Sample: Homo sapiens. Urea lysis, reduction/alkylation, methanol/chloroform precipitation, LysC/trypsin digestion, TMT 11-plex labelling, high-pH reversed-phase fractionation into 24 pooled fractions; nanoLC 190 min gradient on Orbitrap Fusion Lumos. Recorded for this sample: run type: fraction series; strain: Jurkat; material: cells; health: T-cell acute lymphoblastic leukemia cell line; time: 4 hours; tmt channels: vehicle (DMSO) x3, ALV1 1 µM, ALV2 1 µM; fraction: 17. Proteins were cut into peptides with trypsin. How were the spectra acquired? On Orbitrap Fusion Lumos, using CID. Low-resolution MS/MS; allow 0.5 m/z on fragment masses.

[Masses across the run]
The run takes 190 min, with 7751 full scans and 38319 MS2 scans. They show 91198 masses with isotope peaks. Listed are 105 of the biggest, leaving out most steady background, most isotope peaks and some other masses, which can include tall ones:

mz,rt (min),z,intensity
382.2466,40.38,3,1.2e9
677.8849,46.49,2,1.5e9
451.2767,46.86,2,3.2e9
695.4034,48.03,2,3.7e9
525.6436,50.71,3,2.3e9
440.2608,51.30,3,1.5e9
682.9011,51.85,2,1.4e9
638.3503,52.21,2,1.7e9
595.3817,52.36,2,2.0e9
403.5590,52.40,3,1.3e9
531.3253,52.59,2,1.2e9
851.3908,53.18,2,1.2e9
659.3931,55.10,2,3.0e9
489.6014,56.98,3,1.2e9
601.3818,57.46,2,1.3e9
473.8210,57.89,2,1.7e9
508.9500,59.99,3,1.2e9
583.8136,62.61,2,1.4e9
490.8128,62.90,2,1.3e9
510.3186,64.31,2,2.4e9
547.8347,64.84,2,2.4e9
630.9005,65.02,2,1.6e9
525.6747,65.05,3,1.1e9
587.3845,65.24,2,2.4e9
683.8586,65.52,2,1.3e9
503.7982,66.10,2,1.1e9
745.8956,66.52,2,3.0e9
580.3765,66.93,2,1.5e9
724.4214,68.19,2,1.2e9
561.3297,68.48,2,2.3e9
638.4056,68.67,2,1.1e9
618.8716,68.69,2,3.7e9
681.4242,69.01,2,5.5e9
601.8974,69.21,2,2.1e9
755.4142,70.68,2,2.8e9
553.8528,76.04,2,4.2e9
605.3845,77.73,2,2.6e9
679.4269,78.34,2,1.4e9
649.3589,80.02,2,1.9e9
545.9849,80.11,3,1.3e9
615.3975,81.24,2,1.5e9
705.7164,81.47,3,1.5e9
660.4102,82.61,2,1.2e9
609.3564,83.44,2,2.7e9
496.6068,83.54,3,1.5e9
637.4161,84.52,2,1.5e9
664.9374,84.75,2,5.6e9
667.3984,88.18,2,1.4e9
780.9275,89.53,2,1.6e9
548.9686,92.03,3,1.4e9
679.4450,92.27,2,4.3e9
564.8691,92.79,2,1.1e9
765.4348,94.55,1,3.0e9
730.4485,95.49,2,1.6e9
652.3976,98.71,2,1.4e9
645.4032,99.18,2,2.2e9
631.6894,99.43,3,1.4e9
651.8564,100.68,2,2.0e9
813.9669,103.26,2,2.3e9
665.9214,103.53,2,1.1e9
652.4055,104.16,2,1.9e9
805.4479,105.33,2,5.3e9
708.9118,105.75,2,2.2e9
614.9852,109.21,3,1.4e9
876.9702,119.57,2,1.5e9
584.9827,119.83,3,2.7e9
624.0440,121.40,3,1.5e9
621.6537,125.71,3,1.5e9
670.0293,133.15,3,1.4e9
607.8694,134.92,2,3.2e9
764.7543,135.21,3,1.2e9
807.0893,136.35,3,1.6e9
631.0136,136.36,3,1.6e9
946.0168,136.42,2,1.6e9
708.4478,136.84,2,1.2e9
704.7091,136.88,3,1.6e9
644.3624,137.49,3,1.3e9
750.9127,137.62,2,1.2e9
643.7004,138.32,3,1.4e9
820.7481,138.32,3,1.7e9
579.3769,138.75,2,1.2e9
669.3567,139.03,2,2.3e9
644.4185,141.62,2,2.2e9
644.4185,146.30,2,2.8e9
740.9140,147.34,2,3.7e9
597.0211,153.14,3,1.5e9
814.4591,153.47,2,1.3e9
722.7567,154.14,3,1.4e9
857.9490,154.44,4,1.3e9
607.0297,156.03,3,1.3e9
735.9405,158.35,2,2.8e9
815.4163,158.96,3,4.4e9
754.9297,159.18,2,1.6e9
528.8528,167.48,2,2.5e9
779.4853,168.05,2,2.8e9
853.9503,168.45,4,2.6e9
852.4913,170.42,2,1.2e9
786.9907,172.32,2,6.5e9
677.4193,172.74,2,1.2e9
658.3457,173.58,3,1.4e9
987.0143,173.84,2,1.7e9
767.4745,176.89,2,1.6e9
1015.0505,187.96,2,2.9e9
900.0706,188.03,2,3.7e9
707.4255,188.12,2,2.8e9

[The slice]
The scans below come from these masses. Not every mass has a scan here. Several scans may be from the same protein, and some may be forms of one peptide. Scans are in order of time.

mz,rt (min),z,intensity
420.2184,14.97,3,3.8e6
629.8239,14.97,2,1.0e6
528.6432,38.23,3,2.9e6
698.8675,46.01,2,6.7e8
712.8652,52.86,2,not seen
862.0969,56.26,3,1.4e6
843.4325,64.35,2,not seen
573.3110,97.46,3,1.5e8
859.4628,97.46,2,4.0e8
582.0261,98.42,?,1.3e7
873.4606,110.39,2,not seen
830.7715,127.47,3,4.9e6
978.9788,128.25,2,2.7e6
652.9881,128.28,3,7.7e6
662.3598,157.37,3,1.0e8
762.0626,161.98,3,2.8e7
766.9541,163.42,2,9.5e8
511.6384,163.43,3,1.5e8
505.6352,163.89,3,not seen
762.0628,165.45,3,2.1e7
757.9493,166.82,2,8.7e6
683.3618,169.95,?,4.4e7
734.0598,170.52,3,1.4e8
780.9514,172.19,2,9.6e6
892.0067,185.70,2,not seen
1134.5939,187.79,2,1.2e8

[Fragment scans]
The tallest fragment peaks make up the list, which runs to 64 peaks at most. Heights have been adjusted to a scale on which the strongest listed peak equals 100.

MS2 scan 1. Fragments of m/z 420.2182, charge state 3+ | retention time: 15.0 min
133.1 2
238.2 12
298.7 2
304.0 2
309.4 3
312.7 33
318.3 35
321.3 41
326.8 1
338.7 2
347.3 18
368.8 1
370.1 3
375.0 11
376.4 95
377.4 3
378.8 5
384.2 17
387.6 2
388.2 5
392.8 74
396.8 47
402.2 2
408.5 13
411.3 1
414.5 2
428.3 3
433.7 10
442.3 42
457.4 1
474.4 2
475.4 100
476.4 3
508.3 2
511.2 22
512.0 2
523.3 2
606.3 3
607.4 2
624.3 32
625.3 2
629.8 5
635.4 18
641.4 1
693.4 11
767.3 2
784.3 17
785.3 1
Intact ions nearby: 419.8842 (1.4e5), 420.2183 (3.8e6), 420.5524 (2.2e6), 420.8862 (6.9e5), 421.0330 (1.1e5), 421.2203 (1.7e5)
Assigned peaks:
m/z 238.2: y2^2
m/z 312.7: b6^2
m/z 318.3: y3^2
m/z 375.0: y4^2
m/z 376.4: y1
m/z 377.4: y1 isotope
m/z 392.8: b7^2
m/z 414.5: precursor-18^3
m/z 442.3: b8^2
m/z 475.4: y2
m/z 476.4: y2 isotope
m/z 511.2: b5
m/z 606.3: b6-18
m/z 624.3: b6
m/z 625.3: b6 isotope
m/z 635.4: y3
m/z 784.3: b7
m/z 785.3: b7 isotope
Candidate sequences:
- HSDGNLC(cam)VK(tmt) (confident)

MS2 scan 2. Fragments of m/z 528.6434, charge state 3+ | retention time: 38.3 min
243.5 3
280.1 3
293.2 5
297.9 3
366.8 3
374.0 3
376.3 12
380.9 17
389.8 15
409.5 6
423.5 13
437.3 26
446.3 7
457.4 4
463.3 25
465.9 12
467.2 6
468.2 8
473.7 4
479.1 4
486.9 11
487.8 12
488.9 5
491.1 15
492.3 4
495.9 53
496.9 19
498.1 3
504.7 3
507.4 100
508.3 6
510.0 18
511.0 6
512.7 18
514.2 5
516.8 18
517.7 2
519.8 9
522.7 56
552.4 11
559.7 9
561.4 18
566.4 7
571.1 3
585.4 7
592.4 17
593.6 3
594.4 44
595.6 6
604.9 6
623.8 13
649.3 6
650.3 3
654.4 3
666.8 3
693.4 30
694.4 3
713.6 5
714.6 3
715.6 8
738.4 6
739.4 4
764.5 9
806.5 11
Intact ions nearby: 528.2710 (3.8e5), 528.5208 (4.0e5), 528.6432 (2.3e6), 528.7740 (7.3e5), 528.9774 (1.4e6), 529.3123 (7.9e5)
Assigned peaks:
m/z 376.3: y1
m/z 380.9: b5-18^2
m/z 389.8: b5^2
m/z 437.3: b6-18^2
m/z 457.4: b2
m/z 463.3: y2
m/z 486.9: y7-18^2
m/z 495.9: y7^2
m/z 522.7: precursor-18^3
m/z 552.4: b8-18^2
m/z 561.4: b8^2
m/z 566.4: a3
m/z 592.4: y3
m/z 593.6: y3 isotope
m/z 594.4: b3
m/z 595.6: b3 isotope
m/z 604.9: b9^2
m/z 693.4: y4
m/z 694.4: y4 isotope
m/z 806.5: y5
Candidate sequences:
- (tmt)-LNHPSLTESK(tmt) (confident)

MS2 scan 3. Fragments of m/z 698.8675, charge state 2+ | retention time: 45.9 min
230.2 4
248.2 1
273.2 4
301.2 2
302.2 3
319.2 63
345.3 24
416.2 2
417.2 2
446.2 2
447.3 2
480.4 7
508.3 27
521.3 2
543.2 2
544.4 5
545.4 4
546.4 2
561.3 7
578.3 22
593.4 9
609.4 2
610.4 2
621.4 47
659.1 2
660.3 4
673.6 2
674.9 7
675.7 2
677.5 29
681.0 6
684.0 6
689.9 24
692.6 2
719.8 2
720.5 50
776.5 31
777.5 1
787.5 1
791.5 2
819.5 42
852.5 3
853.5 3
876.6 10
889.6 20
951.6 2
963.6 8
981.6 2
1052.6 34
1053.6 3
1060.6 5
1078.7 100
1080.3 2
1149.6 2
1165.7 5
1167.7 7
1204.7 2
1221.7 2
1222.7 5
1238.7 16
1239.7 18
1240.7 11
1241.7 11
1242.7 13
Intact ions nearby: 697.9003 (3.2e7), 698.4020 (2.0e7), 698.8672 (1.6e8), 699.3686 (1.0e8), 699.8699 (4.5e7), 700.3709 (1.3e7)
Assigned peaks:
m/z 302.2: y3-17
m/z 319.2: y3
m/z 345.3: b1
m/z 417.2: y4-17
m/z 480.4: a2
m/z 508.3: b2
m/z 521.3: y5
m/z 561.3: y6-17
m/z 578.3: y6
m/z 593.4: a3
m/z 621.4: b3
m/z 660.3: y7-17
m/z 677.5: y7
m/z 689.9: precursor-18^2
m/z 720.5: b4
m/z 776.5: y8
m/z 777.5: y8 isotope
m/z 791.5: a5
m/z 819.5: b5
m/z 876.6: b6
m/z 889.6: y9
m/z 963.6: b7
m/z 1052.6: y10
m/z 1053.6: y10 isotope
m/z 1060.6: b8-18
m/z 1078.7: b8
m/z 1165.7: b9
m/z 1204.7: b10-18
m/z 1222.7: b10
Candidate sequences:
- (tmt)-DYIVVGSDSGR (confident)

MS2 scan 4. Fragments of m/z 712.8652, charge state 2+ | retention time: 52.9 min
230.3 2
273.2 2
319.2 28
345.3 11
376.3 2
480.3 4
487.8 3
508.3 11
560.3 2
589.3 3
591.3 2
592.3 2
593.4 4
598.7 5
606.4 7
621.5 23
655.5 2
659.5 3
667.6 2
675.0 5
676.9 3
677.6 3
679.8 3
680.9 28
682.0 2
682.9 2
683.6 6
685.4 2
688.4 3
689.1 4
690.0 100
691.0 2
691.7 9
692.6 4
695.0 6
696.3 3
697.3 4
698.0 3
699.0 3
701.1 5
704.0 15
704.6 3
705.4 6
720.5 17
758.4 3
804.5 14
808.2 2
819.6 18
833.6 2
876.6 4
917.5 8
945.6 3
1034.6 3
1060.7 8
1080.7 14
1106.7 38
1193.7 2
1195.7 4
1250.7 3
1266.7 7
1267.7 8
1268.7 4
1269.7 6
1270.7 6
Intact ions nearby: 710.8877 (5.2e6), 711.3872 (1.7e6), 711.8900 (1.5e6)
Compared with scan 3, this peptide measures about 28.00 Da heavier. Shared peaks include scan 3's b1, b2, b3, b4, b5, b6 and y3. Moved by the same mass: scan 3's b8 to 1106.7, b9 to 1193.7, b10 to 1250.7, y6 to 606.4, y7 to 705.4.
Assigned peaks:
m/z 319.2: y3
m/z 345.3: b1
m/z 480.3: a2
m/z 508.3: b2
m/z 589.3: y6-17
m/z 593.4: a3
m/z 606.4: y6
m/z 621.5: b3
m/z 688.4: y7-17
m/z 704.0: precursor-18^2
m/z 705.4: y7
m/z 720.5: b4
m/z 804.5: y8
m/z 819.6: b5
m/z 876.6: b6
m/z 917.5: y9
m/z 1080.7: y10
m/z 1106.7: b8
m/z 1193.7: b9
m/z 1250.7: b10
Candidate sequences:
- (tmt)-DYIVVGS(fo)DSGR (leaning)
- (tmt)-DYIVVGSDS(fo)GR (doubtful)
The doubt is over which residue is modified.

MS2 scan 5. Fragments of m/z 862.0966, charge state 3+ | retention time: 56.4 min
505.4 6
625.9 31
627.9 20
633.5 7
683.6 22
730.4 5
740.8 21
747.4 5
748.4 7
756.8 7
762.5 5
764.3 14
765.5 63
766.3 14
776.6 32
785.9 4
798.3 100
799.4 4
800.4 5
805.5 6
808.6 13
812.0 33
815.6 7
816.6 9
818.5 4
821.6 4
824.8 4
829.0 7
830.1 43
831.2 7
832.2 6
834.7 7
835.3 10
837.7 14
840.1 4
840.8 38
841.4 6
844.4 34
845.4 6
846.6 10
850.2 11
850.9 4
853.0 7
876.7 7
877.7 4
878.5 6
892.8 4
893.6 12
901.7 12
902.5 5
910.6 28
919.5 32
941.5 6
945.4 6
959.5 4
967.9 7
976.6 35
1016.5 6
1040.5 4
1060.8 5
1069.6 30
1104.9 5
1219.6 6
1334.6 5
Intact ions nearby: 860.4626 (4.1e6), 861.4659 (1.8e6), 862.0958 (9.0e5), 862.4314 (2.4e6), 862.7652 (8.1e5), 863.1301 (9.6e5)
Assigned peaks:
m/z 505.4: y2
m/z 625.9: y6^2
m/z 633.5: b5
m/z 683.6: y7^2
m/z 740.8: y8^2
m/z 748.4: y4-17
m/z 765.5: y4
m/z 766.3: y4 isotope
m/z 776.6: y9^2
m/z 812.0: y10^2
m/z 844.4: b7-17
m/z 845.4: b7-17 isotope
m/z 846.6: b13^2
m/z 893.6: y5
m/z 901.7: b14-18^2
m/z 910.6: b14^2 or y12-18^2
m/z 919.5: y12^2
m/z 945.4: b8-17
m/z 976.6: y13^2
m/z 1040.5: b16^2
m/z 1069.6: y14^2
m/z 1219.6: b11
m/z 1334.6: b12
Candidate sequences:
- LGEM(ox)WNNTAADDK(tmt)QPYEK(tmt) (confident)

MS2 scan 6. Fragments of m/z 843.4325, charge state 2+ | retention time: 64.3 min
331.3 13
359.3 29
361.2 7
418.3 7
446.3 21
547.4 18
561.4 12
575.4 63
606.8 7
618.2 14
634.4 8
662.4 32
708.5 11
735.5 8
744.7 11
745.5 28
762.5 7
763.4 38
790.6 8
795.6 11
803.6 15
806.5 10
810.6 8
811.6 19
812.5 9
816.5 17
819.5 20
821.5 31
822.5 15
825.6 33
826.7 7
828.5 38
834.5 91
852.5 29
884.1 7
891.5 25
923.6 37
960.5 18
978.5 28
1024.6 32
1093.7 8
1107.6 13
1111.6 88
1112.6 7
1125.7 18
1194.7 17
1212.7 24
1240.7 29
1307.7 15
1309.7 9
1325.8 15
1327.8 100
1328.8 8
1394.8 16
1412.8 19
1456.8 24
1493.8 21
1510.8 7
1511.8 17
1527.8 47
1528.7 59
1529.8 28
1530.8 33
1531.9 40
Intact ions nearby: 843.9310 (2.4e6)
Assigned peaks:
m/z 331.3: a1
m/z 359.3: b1
m/z 361.2: y3
m/z 418.3: a2
m/z 446.3: b2
m/z 547.4: a3
m/z 561.4: y5
m/z 575.4: b3
m/z 634.4: a4
m/z 662.4: b4
m/z 708.5: y6
m/z 735.5: a5
m/z 745.5: b5-18
m/z 763.4: b5
m/z 795.6: y7
m/z 806.5: a6
m/z 816.5: b6-18
m/z 852.5: y8
m/z 891.5: b7
m/z 923.6: y9
m/z 960.5: b8-18
m/z 978.5: b8
m/z 1024.6: y10
m/z 1093.7: y11-18
m/z 1107.6: b9-18
m/z 1111.6: y11
m/z 1112.6: y11 isotope
m/z 1125.7: b9
m/z 1194.7: b10-18
m/z 1212.7: b10
m/z 1240.7: y12
m/z 1307.7: b11-18
m/z 1309.7: y13-18
m/z 1325.8: b11
m/z 1327.8: y13
m/z 1328.8: y13 isotope
m/z 1394.8: b12-18
m/z 1412.8: b12
m/z 1493.8: b13-18
m/z 1511.8: b13
Candidate sequences:
- (tmt)-ESESTAGSFSLSVR (confident)

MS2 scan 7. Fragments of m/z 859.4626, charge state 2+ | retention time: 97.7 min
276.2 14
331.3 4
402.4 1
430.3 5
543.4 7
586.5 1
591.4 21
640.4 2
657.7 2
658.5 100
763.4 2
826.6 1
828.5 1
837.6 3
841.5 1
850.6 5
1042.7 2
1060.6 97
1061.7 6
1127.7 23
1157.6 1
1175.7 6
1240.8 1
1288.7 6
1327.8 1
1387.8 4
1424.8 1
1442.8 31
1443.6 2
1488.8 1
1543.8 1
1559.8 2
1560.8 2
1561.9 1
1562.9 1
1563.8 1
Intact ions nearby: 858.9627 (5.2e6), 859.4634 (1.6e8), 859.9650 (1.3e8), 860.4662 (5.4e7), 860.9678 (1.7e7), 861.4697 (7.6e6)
Assigned peaks:
m/z 276.2: y2
m/z 331.3: b1
m/z 402.4: a2
m/z 430.3: b2
m/z 543.4: b3
m/z 591.4: y5
m/z 658.5: b4
m/z 763.4: y7
m/z 837.6: b6-17
m/z 850.6: precursor-18^2
m/z 1060.6: y10
m/z 1061.7: y10 isotope
m/z 1127.7: b9
m/z 1157.6: y11-18
m/z 1175.7: y11
m/z 1240.8: b10
m/z 1288.7: y12
m/z 1327.8: b11
m/z 1387.8: y13
m/z 1424.8: b12-18
m/z 1442.8: b12
m/z 1543.8: b13
Candidate sequences:
- (tmt)-TVLDPVTGDLSDTR (confident)

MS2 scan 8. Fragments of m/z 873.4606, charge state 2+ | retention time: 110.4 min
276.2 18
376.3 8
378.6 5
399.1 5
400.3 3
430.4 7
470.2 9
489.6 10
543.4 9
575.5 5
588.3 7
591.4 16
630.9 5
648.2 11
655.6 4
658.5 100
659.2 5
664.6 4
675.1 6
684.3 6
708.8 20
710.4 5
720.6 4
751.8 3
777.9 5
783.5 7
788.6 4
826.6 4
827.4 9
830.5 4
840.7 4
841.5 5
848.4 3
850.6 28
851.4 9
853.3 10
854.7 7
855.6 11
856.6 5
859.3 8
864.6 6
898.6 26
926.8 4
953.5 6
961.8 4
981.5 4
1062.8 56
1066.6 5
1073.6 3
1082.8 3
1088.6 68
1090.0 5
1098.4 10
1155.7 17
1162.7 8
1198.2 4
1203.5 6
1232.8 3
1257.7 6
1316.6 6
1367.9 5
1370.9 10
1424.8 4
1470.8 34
Relative to scan 7, this peptide measures about 28.00 Da heavier. The peaks in common include that scan's b2, b3, b4, y2 and y5. Moved by the same mass: that scan's b9 to 1155.7, b12 to 1470.8, y10 to 1088.6.
Assigned peaks:
m/z 276.2: y2
m/z 430.4: b2
m/z 543.4: b3
m/z 591.4: y5
m/z 658.5: b4
m/z 708.8: y13^2
m/z 826.6: a6
m/z 854.7: b6
m/z 864.6: precursor-18^2
m/z 1088.6: y10
m/z 1155.7: b9
m/z 1470.8: b12
Candidate sequences:
- (tmt)-TVLDPVT(fo)GDLSDTR (leaning)

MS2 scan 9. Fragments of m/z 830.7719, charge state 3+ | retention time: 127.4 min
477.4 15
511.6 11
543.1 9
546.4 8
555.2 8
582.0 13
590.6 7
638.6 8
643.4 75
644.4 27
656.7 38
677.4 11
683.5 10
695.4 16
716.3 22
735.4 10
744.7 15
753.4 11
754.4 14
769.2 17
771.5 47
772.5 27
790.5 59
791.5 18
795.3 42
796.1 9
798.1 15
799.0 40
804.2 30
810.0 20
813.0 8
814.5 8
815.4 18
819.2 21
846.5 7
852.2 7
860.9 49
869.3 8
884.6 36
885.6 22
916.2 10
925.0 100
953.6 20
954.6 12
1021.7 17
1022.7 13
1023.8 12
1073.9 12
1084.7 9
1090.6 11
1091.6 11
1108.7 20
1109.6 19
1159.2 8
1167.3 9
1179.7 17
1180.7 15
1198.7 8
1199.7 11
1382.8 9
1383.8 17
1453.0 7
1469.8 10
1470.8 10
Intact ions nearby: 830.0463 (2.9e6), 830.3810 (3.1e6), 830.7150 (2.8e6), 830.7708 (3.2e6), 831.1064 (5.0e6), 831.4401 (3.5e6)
Assigned peaks:
m/z 511.6: y9^2
m/z 546.4: y5
m/z 555.2: y10^2
m/z 590.6: y11^2
m/z 643.4: y6
m/z 644.4: y6 isotope
m/z 656.7: b10^2
m/z 677.4: b5
m/z 735.4: b12^2
m/z 754.4: y7-17
m/z 771.5: y7
m/z 790.5: b6
m/z 791.5: b6 isotope
m/z 795.3: b13-18^2
m/z 804.2: b13^2
m/z 860.9: b14^2
m/z 884.6: y8
m/z 885.6: y8 isotope
m/z 953.6: b7
m/z 954.6: b7 isotope
m/z 1021.7: y9
m/z 1022.7: y9 isotope
m/z 1084.7: b8
m/z 1090.6: y10-18
m/z 1108.7: y10
m/z 1179.7: y11
m/z 1180.7: y11 isotope
m/z 1198.7: b9
m/z 1382.8: b11
m/z 1469.8: b12
m/z 1470.8: b12 isotope
Candidate sequences:
- (tmt)-TTSSAIYMNLASHIQPGTVNR (confident)

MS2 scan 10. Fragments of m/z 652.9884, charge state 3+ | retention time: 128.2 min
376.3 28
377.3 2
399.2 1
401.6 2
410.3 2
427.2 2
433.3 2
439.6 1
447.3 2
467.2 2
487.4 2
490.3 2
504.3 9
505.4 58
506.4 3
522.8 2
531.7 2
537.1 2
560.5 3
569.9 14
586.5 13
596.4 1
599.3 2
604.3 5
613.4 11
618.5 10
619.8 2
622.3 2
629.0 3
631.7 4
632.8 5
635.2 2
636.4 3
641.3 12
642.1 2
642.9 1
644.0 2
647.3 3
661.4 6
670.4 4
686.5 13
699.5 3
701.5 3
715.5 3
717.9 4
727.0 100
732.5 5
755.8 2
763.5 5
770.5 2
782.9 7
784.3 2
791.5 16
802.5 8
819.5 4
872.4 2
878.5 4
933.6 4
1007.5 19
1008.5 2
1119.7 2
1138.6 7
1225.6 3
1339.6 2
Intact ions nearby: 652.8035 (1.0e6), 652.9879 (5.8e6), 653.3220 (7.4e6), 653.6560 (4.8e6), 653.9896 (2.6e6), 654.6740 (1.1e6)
Assigned peaks:
m/z 376.3: y1
m/z 377.3: y1 isotope
m/z 487.4: y2-18
m/z 490.3: b2
m/z 504.3: b6^2
m/z 505.4: y2
m/z 506.4: y2 isotope
m/z 569.9: b7^2
m/z 604.3: b8-18^2
m/z 613.4: b8^2
m/z 618.5: y3
m/z 661.4: b9-18^2
m/z 670.4: b9^2
m/z 715.5: y4-17
m/z 717.9: b10-18^2
m/z 727.0: b10^2
m/z 732.5: y4
m/z 763.5: b4
m/z 791.5: b11^2
m/z 802.5: y5-17
m/z 819.5: y5
m/z 878.5: b5
m/z 933.6: y6-17
m/z 1007.5: b6
m/z 1008.5: b6 isotope
m/z 1138.6: b7
m/z 1225.6: b8
m/z 1339.6: b9
Candidate sequences:
- (tmt)-MEC(cam)LDEMSNLEK(tmt) (confident)

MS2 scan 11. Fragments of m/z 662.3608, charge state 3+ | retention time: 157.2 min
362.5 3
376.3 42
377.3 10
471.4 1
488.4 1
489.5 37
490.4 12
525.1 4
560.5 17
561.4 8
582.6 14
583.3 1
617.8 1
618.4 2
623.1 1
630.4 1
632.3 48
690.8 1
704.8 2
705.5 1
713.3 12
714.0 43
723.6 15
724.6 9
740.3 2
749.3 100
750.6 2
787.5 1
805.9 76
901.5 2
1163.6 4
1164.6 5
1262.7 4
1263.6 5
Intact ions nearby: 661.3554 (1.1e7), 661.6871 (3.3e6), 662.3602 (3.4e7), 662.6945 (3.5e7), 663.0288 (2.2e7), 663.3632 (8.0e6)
Assigned peaks:
m/z 362.5: y4^2
m/z 376.3: y1
m/z 377.3: y1 isotope
m/z 489.5: y2
m/z 490.4: y2 isotope
m/z 525.1: b7^2
m/z 560.5: y3
m/z 561.4: y3 isotope
m/z 582.6: b8^2
m/z 632.3: b9^2
m/z 713.3: b10^2
m/z 723.6: y4
m/z 749.3: y11^2 or b11^2
m/z 901.5: b6
m/z 1163.6: b8
m/z 1262.7: b9
Candidate sequences:
- (tmt)-EEGIENFDVYAIK(tmt) (confident)

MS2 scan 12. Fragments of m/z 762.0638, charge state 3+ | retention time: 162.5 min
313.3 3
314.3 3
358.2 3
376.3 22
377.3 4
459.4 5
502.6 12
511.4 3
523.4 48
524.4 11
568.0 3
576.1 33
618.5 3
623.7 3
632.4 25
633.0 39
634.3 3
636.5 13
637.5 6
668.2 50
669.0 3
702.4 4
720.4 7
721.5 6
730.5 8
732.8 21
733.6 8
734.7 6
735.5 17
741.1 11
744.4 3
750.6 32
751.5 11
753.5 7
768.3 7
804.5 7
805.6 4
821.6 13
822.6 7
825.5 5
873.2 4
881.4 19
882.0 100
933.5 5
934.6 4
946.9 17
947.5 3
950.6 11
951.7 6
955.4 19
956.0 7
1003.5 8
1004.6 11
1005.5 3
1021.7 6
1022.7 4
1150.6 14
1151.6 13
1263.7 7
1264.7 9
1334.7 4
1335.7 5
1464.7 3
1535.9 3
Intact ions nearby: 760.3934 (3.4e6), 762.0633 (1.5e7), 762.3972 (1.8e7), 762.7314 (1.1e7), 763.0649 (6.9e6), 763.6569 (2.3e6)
Assigned peaks:
m/z 358.2: b1
m/z 376.3: y1
m/z 377.3: y1 isotope
m/z 502.6: b8^2
m/z 511.4: y7^2
m/z 523.4: y2
m/z 524.4: y2 isotope
m/z 568.0: y8^2
m/z 576.1: b9^2
m/z 618.5: y3-18
m/z 632.4: b10^2
m/z 636.5: y3
m/z 637.5: y3 isotope
m/z 668.2: b11^2
m/z 702.4: b5-18
m/z 720.4: b5
m/z 732.8: b12^2
m/z 750.6: y4
m/z 751.5: y4 isotope
m/z 804.5: y5-17
m/z 805.6: y5-17 isotope
m/z 821.6: y5
m/z 822.6: y5 isotope
m/z 881.4: b15^2
m/z 933.5: y6-17
m/z 934.6: y6-17 isotope
m/z 950.6: y6
m/z 951.7: y6 isotope
m/z 955.4: b16^2 or y16-18^2
m/z 1003.5: b8
m/z 1004.6: y7-17
m/z 1005.5: y7-17 isotope
m/z 1021.7: y7
m/z 1022.7: y7 isotope
m/z 1150.6: b9
m/z 1263.7: b10
m/z 1264.7: y9-17
m/z 1334.7: b11
Candidate sequences:
- (tmt)-QGSMSPDAFLAEANLM(ox)K(tmt) (confident)

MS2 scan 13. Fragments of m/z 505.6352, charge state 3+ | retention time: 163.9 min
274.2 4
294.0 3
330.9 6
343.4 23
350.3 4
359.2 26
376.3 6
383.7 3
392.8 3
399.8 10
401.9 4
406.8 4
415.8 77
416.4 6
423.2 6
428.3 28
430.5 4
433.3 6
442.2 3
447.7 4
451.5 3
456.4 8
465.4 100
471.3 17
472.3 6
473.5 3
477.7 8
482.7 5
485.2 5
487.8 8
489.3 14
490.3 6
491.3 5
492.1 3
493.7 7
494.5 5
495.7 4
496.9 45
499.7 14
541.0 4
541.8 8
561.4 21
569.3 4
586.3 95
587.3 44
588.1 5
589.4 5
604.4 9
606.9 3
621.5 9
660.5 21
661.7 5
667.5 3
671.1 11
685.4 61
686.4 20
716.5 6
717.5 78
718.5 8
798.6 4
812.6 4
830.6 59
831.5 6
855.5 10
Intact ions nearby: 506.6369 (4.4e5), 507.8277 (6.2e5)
Assigned peaks:
m/z 274.2: y2
m/z 343.4: y6^2
m/z 359.2: b5^2
m/z 399.8: y7^2
m/z 415.8: b6^2
m/z 428.3: y8^2
m/z 465.4: b7^2
m/z 471.3: y4-18
m/z 477.7: y9^2
m/z 489.3: y4
m/z 499.7: precursor-18^3
m/z 561.4: b3
m/z 586.3: y5
m/z 587.3: y5 isotope
m/z 621.5: b10^2
m/z 660.5: b4
m/z 661.7: b4 isotope
m/z 671.1: b11^2
m/z 685.4: y6
m/z 686.4: y6 isotope
m/z 717.5: b5
m/z 718.5: b5 isotope
m/z 798.6: y7
m/z 812.6: b6-18
m/z 830.6: b6
m/z 831.5: b6 isotope
m/z 855.5: y8
Candidate sequences:
- (tmt)-FLAVGLVD(-h2o)NTVR (leaning)
- (tmt)-FLAVGLVDNT(-h2o)VR (doubtful)
The doubt is over which residue is modified.

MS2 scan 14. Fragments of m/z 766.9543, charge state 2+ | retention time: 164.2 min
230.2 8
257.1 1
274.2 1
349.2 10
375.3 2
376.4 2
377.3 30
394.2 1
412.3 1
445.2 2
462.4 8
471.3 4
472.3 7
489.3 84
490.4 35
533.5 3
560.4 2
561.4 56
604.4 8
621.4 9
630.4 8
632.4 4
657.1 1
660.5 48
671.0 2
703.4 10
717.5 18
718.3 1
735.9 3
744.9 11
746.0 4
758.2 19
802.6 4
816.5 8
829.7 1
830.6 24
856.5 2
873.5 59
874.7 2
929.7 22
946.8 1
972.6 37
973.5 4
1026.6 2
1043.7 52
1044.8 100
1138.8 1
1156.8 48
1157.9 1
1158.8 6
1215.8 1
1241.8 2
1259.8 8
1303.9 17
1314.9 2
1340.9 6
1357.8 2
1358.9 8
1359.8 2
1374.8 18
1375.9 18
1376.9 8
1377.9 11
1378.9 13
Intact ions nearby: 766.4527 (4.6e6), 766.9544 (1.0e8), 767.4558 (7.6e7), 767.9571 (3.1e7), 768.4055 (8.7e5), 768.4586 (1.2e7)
Assigned peaks:
m/z 274.2: y2
m/z 349.2: a1
m/z 375.3: y3
m/z 377.3: b1
m/z 462.4: a2
m/z 471.3: y4-18
m/z 489.3: y4
m/z 533.5: a3
m/z 561.4: b3
m/z 604.4: y5
m/z 632.4: a4
m/z 660.5: b4
m/z 703.4: y6
m/z 717.5: b5
m/z 758.2: precursor-18^2
m/z 802.6: a6
m/z 816.5: y7
m/z 830.6: b6
m/z 873.5: y8
m/z 874.7: y8 isotope
m/z 929.7: b7
m/z 972.6: y9
m/z 973.5: y9 isotope
m/z 1043.7: y10
m/z 1044.8: b8
m/z 1156.8: y11
m/z 1157.9: y11 isotope
m/z 1158.8: b9
m/z 1241.8: b10-18
m/z 1259.8: b10
m/z 1340.9: b11-18
m/z 1358.9: b11
m/z 1359.8: b11 isotope
Candidate sequences:
- (tmt)-FLAVGLVDNTVR (confident)

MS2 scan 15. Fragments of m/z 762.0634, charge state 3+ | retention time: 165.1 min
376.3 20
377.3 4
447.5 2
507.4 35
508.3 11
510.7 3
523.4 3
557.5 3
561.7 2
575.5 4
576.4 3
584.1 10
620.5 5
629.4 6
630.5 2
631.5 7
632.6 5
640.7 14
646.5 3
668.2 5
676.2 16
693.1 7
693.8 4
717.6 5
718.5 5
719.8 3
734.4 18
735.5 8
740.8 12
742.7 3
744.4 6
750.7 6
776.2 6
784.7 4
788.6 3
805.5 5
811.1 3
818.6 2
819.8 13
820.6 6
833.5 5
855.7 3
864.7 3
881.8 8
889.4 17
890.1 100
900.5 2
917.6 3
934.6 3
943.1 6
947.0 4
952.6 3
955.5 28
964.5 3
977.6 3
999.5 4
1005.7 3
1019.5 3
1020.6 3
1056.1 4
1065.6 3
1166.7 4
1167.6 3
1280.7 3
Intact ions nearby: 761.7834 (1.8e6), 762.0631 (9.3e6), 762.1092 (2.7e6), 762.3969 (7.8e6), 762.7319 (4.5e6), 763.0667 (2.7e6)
Assigned peaks:
m/z 376.3: y1
m/z 377.3: y1 isotope
m/z 507.4: y2
m/z 508.3: y2 isotope
m/z 584.1: b9^2
m/z 620.5: y3
m/z 640.7: b10^2
m/z 676.2: b11^2
m/z 734.4: y4
m/z 735.5: y4 isotope
m/z 740.8: b12^2
m/z 818.6: y13^2
m/z 833.5: b6
m/z 889.4: b15^2
m/z 934.6: y6
m/z 1005.7: y7
m/z 1019.5: b8
m/z 1166.7: b9
m/z 1167.6: b9 isotope
Candidate sequences:
- (tmt)-QGSM(ox)SPDAFLAEANLMK(tmt) (confident)

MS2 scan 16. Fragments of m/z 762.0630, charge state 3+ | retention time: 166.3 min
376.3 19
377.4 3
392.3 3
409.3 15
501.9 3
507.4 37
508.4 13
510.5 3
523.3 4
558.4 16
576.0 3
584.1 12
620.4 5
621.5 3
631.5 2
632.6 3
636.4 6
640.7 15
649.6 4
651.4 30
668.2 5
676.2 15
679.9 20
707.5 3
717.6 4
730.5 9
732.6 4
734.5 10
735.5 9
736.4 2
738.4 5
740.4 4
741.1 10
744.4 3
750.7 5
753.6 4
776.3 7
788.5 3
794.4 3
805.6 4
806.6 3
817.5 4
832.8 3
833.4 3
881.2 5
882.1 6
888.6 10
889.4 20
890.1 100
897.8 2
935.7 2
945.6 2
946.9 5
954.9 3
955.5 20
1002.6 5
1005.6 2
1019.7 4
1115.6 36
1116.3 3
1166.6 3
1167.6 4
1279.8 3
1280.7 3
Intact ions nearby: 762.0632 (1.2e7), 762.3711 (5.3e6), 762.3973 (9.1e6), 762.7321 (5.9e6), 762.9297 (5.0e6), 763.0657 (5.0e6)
Same precursor as scan 15. Recurring here: that scan's b11^2, b12^2, b15^2, y1, y2, y3, y4 and y7.
Assigned peaks:
m/z 376.3: y1
m/z 377.4: y1 isotope
m/z 507.4: y2
m/z 508.4: y2 isotope
m/z 584.1: b9^2
m/z 620.4: y3
m/z 640.7: b10^2
m/z 649.6: b4
m/z 676.2: b11^2
m/z 734.5: y4
m/z 740.4: b12^2
m/z 788.5: y5-17
m/z 805.6: y5
m/z 806.6: y5 isotope
m/z 833.4: b6
m/z 889.4: b15^2
m/z 935.7: y15^2
m/z 1005.6: y7
m/z 1019.7: b8
m/z 1166.6: b9
m/z 1279.8: b10
Candidate sequences:
- (tmt)-QGSM(ox)SPDAFLAEANLMK(tmt) (confident)

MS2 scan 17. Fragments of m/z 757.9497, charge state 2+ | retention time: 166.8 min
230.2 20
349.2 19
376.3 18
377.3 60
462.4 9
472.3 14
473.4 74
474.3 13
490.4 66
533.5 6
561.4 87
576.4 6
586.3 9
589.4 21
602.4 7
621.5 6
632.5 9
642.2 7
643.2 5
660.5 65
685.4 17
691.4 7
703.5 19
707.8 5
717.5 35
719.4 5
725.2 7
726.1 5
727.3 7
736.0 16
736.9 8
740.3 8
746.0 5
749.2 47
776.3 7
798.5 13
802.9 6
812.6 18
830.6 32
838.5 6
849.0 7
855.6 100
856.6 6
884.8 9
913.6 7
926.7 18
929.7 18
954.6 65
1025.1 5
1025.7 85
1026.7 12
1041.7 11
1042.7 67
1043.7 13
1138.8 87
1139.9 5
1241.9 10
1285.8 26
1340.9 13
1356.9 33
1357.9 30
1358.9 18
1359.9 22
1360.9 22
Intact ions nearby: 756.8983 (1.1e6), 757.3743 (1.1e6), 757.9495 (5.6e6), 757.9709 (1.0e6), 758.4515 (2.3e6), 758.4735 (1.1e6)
Against scan 14, the neutral mass is about 18.01 Da lighter. The peaks in common include scan 14's b1, b3, b4, b5, b6 and b7. Moved by the same mass: scan 14's b8 to 1026.7, b10 to 1241.9, b11 to 1340.9, y5 to 586.3, y6 to 685.4.
Assigned peaks:
m/z 349.2: a1
m/z 377.3: b1
m/z 462.4: a2
m/z 472.3: y4-17 or b2-18
m/z 490.4: b2
m/z 533.5: a3
m/z 561.4: b3
m/z 586.3: y5
m/z 632.5: a4
m/z 660.5: b4
m/z 685.4: y6
m/z 717.5: b5
m/z 749.2: precursor-18^2
m/z 798.5: y7
m/z 812.6: b6-18
m/z 830.6: b6
m/z 838.5: y8-17
m/z 855.6: y8
m/z 856.6: y8 isotope
m/z 929.7: b7
m/z 954.6: y9
m/z 1025.7: y10
m/z 1026.7: b8
m/z 1138.8: y11
m/z 1139.9: y11 isotope
m/z 1241.9: b10
m/z 1340.9: b11
Candidate sequences:
- (tmt)-FLAVGLVD(-h2o)NTVR (leaning)
- (tmt)-FLAVGLVDNT(-h2o)VR (doubtful)
The doubt is over which residue is modified.

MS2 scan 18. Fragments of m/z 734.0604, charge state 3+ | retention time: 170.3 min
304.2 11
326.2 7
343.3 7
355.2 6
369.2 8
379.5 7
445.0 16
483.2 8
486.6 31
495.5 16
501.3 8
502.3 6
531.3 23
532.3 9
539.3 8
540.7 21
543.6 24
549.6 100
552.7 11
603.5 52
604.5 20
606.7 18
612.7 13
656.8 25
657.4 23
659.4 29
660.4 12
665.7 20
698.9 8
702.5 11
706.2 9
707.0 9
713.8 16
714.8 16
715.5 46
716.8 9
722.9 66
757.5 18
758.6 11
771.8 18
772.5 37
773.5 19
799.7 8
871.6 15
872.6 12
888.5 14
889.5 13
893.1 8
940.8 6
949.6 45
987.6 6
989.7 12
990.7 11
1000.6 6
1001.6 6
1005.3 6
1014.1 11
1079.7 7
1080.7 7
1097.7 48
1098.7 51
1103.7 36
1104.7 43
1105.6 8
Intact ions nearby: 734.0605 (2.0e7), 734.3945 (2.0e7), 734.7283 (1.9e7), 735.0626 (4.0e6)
Assigned peaks:
m/z 304.2: y2
m/z 343.3: b1
m/z 531.3: y4
m/z 532.3: y4 isotope
m/z 543.6: b8-18^2
m/z 549.6: y9^2
m/z 552.7: b8^2
m/z 603.5: b3
m/z 604.5: b3 isotope
m/z 606.7: y10^2
m/z 659.4: y5
m/z 660.4: y5 isotope
m/z 665.7: b10^2
m/z 757.5: b5
m/z 758.6: b5 isotope
m/z 771.8: b12^2
m/z 772.5: y6
m/z 773.5: y6 isotope
m/z 799.7: y14^2
m/z 871.6: y7
m/z 888.5: b6
m/z 989.7: b7
m/z 1000.6: y8
m/z 1079.7: y9-18
m/z 1080.7: y9-17
m/z 1097.7: y9
m/z 1103.7: b8
Candidate sequences:
- (tmt)-IPYPGMTNPEVIQNLER (confident)

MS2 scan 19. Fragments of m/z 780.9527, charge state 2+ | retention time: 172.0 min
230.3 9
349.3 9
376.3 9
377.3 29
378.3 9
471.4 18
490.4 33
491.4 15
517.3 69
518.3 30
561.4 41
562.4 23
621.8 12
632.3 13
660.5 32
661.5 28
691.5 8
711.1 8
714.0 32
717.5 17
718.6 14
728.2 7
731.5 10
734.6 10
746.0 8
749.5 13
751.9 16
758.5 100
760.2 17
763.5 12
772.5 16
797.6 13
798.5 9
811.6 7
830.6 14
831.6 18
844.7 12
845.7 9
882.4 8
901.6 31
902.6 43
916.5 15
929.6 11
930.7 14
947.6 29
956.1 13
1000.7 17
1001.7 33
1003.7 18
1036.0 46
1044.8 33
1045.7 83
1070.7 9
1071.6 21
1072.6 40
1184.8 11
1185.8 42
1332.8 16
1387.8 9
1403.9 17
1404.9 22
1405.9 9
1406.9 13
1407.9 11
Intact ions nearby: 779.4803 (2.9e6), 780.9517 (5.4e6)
Compared with scan 14, the neutral mass is about 28.00 Da heavier. Recurring here: scan 14's b1, b3, b4, b5, b6, b7 and b8. Moved by the same mass: scan 14's y4 to 517.3, y5 to 632.3, y6 to 731.5, y8 to 901.6, y9 to 1000.7.
Assigned peaks:
m/z 349.3: a1
m/z 377.3: b1
m/z 378.3: b1 isotope
m/z 490.4: b2
m/z 491.4: b2 isotope
m/z 517.3: y4
m/z 518.3: y4 isotope
m/z 561.4: b3
m/z 632.3: y5
m/z 660.5: b4
m/z 717.5: b5
m/z 731.5: y6
m/z 830.6: b6
m/z 901.6: y8
m/z 929.6: b7
m/z 1000.7: y9
m/z 1044.8: b8
m/z 1071.6: y10
m/z 1184.8: y11
Candidate sequences:
- (tmt)-FLAVGLVDNT(fo)VR (fairly confident)

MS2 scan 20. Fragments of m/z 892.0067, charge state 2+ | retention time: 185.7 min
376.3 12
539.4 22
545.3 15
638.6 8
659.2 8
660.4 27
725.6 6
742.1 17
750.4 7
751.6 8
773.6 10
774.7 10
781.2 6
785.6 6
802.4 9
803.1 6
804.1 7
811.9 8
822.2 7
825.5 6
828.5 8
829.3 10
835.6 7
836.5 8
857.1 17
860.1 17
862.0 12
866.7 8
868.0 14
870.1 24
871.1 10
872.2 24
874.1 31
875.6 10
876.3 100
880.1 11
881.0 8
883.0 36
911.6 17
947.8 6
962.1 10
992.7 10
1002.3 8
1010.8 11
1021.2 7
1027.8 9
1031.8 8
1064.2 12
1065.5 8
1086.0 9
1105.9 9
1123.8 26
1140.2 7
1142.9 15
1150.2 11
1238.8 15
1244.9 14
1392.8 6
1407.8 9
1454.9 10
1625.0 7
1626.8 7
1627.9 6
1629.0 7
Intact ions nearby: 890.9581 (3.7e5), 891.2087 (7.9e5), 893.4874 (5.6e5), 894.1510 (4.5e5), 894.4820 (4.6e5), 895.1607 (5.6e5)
Assigned peaks:
m/z 376.3: y1
m/z 539.4: y2
m/z 545.3: b3
m/z 638.6: y3
m/z 660.4: b4
m/z 751.6: y4
m/z 773.6: b5
m/z 883.0: precursor-18^2
m/z 911.6: y5
m/z 1010.8: y6
m/z 1123.8: y7
m/z 1238.8: y8
m/z 1244.9: b9
m/z 1407.8: b10
m/z 1454.9: y10
Candidate sequences:
- (tmt)-VTDDLVC(cam)LVYK(tmt) (confident)

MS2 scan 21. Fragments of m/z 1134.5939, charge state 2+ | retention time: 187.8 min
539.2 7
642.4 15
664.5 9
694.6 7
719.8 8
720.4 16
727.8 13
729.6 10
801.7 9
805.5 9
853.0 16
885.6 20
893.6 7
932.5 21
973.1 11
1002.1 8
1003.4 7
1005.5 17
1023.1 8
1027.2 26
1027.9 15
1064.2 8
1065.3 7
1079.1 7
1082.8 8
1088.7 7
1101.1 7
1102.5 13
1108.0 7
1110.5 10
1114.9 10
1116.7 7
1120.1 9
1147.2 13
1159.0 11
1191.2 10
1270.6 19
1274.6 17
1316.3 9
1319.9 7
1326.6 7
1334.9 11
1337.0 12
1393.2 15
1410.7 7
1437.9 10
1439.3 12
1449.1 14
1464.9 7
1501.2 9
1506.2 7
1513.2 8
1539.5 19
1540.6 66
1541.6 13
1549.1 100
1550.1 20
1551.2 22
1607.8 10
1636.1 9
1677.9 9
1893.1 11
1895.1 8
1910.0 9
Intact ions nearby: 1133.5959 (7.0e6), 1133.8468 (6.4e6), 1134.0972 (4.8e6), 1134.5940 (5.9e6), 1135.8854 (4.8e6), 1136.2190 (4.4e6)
Relative to scan 16, this peptide measures about 15.99 Da lighter. Recurring here: that scan's y5 and y7. Shifted by that mass: that scan's b8 to 1003.4.
Assigned peaks:
m/z 720.4: b5
m/z 805.5: y5
m/z 932.5: b7
m/z 1003.4: b8
m/z 1005.5: y7
m/z 1319.9: y10-17
m/z 1334.9: b11
m/z 1337.0: y10
m/z 1549.1: y12
m/z 1550.1: y12 isotope
m/z 1636.1: y13
m/z 1893.1: b16
Candidate sequences:
- (tmt)-QGSMSPDAFLAEANLMK(tmt) (confident)

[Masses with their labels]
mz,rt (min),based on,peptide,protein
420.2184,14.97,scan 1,HSDGNLC(cam)VK(tmt),SRP9
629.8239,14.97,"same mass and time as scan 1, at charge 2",HSDGNLC(cam)VK(tmt),SRP9
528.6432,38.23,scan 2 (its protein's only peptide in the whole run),(tmt)-LNHPSLTESK(tmt),ITGB3BP (rests on one peptide)
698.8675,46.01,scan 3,(tmt)-DYIVVGSDSGR,SF3B3
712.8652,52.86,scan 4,(tmt)-DYIVVGS(fo)DSGR (site uncertain),SF3B3
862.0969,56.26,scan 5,LGEM(ox)WNNTAADDK(tmt)QPYEK(tmt),HMGB1
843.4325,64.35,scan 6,(tmt)-ESESTAGSFSLSVR,LCK
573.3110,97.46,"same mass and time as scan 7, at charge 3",(tmt)-TVLDPVTGDLSDTR,SF3B3
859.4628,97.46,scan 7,(tmt)-TVLDPVTGDLSDTR,SF3B3
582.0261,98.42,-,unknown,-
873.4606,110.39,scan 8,(tmt)-TVLDPVT(fo)GDLSDTR (uncertain),"SF3B3, if the peptide is right"
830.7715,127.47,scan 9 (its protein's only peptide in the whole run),(tmt)-TTSSAIYMNLASHIQPGTVNR,GATAD2B (rests on one peptide)
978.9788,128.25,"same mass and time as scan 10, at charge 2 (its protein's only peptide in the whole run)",(tmt)-MEC(cam)LDEMSNLEK(tmt),BRMS1L (rests on one peptide)
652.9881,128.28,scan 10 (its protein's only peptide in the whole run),(tmt)-MEC(cam)LDEMSNLEK(tmt),BRMS1L (rests on one peptide)
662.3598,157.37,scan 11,(tmt)-EEGIENFDVYAIK(tmt),HSDL2
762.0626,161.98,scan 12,(tmt)-QGSMSPDAFLAEANLM(ox)K(tmt),LCK
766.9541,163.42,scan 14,(tmt)-FLAVGLVDNTVR,SF3B3
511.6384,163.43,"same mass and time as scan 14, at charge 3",(tmt)-FLAVGLVDNTVR,SF3B3
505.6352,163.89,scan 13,(tmt)-FLAVGLVD(-h2o)NTVR (site uncertain),SF3B3
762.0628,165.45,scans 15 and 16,(tmt)-QGSM(ox)SPDAFLAEANLMK(tmt),LCK
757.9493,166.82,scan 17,(tmt)-FLAVGLVD(-h2o)NTVR (site uncertain),SF3B3
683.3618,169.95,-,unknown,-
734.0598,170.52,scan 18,(tmt)-IPYPGMTNPEVIQNLER,LCK
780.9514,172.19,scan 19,(tmt)-FLAVGLVDNT(fo)VR,SF3B3
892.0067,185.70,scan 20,(tmt)-VTDDLVC(cam)LVYK(tmt),SRP9
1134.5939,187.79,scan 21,(tmt)-QGSMSPDAFLAEANLMK(tmt),LCK

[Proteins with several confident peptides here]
- Scans 1 and 20: 2 peptides of Signal recognition particle 9 kDa protein (SRP9, P49458). These scans cover residues 33-52 of its 86 residues.
- Scans 3, 4, 7, 13, 14, 17 and 19: 3 peptides of Splicing factor 3B subunit 3 (SF3B3, Q15393). These scans cover residues 76-86, 604-615 and 677-690 of its 1217 residues. Scan 8 may belong here too.
- Scans 6, 12, 15, 16, 18 and 21: 3 peptides of Tyrosine-protein kinase Lck (LCK, P06239). These scans cover residues 155-168, 277-293 and 439-455 of its 509 residues.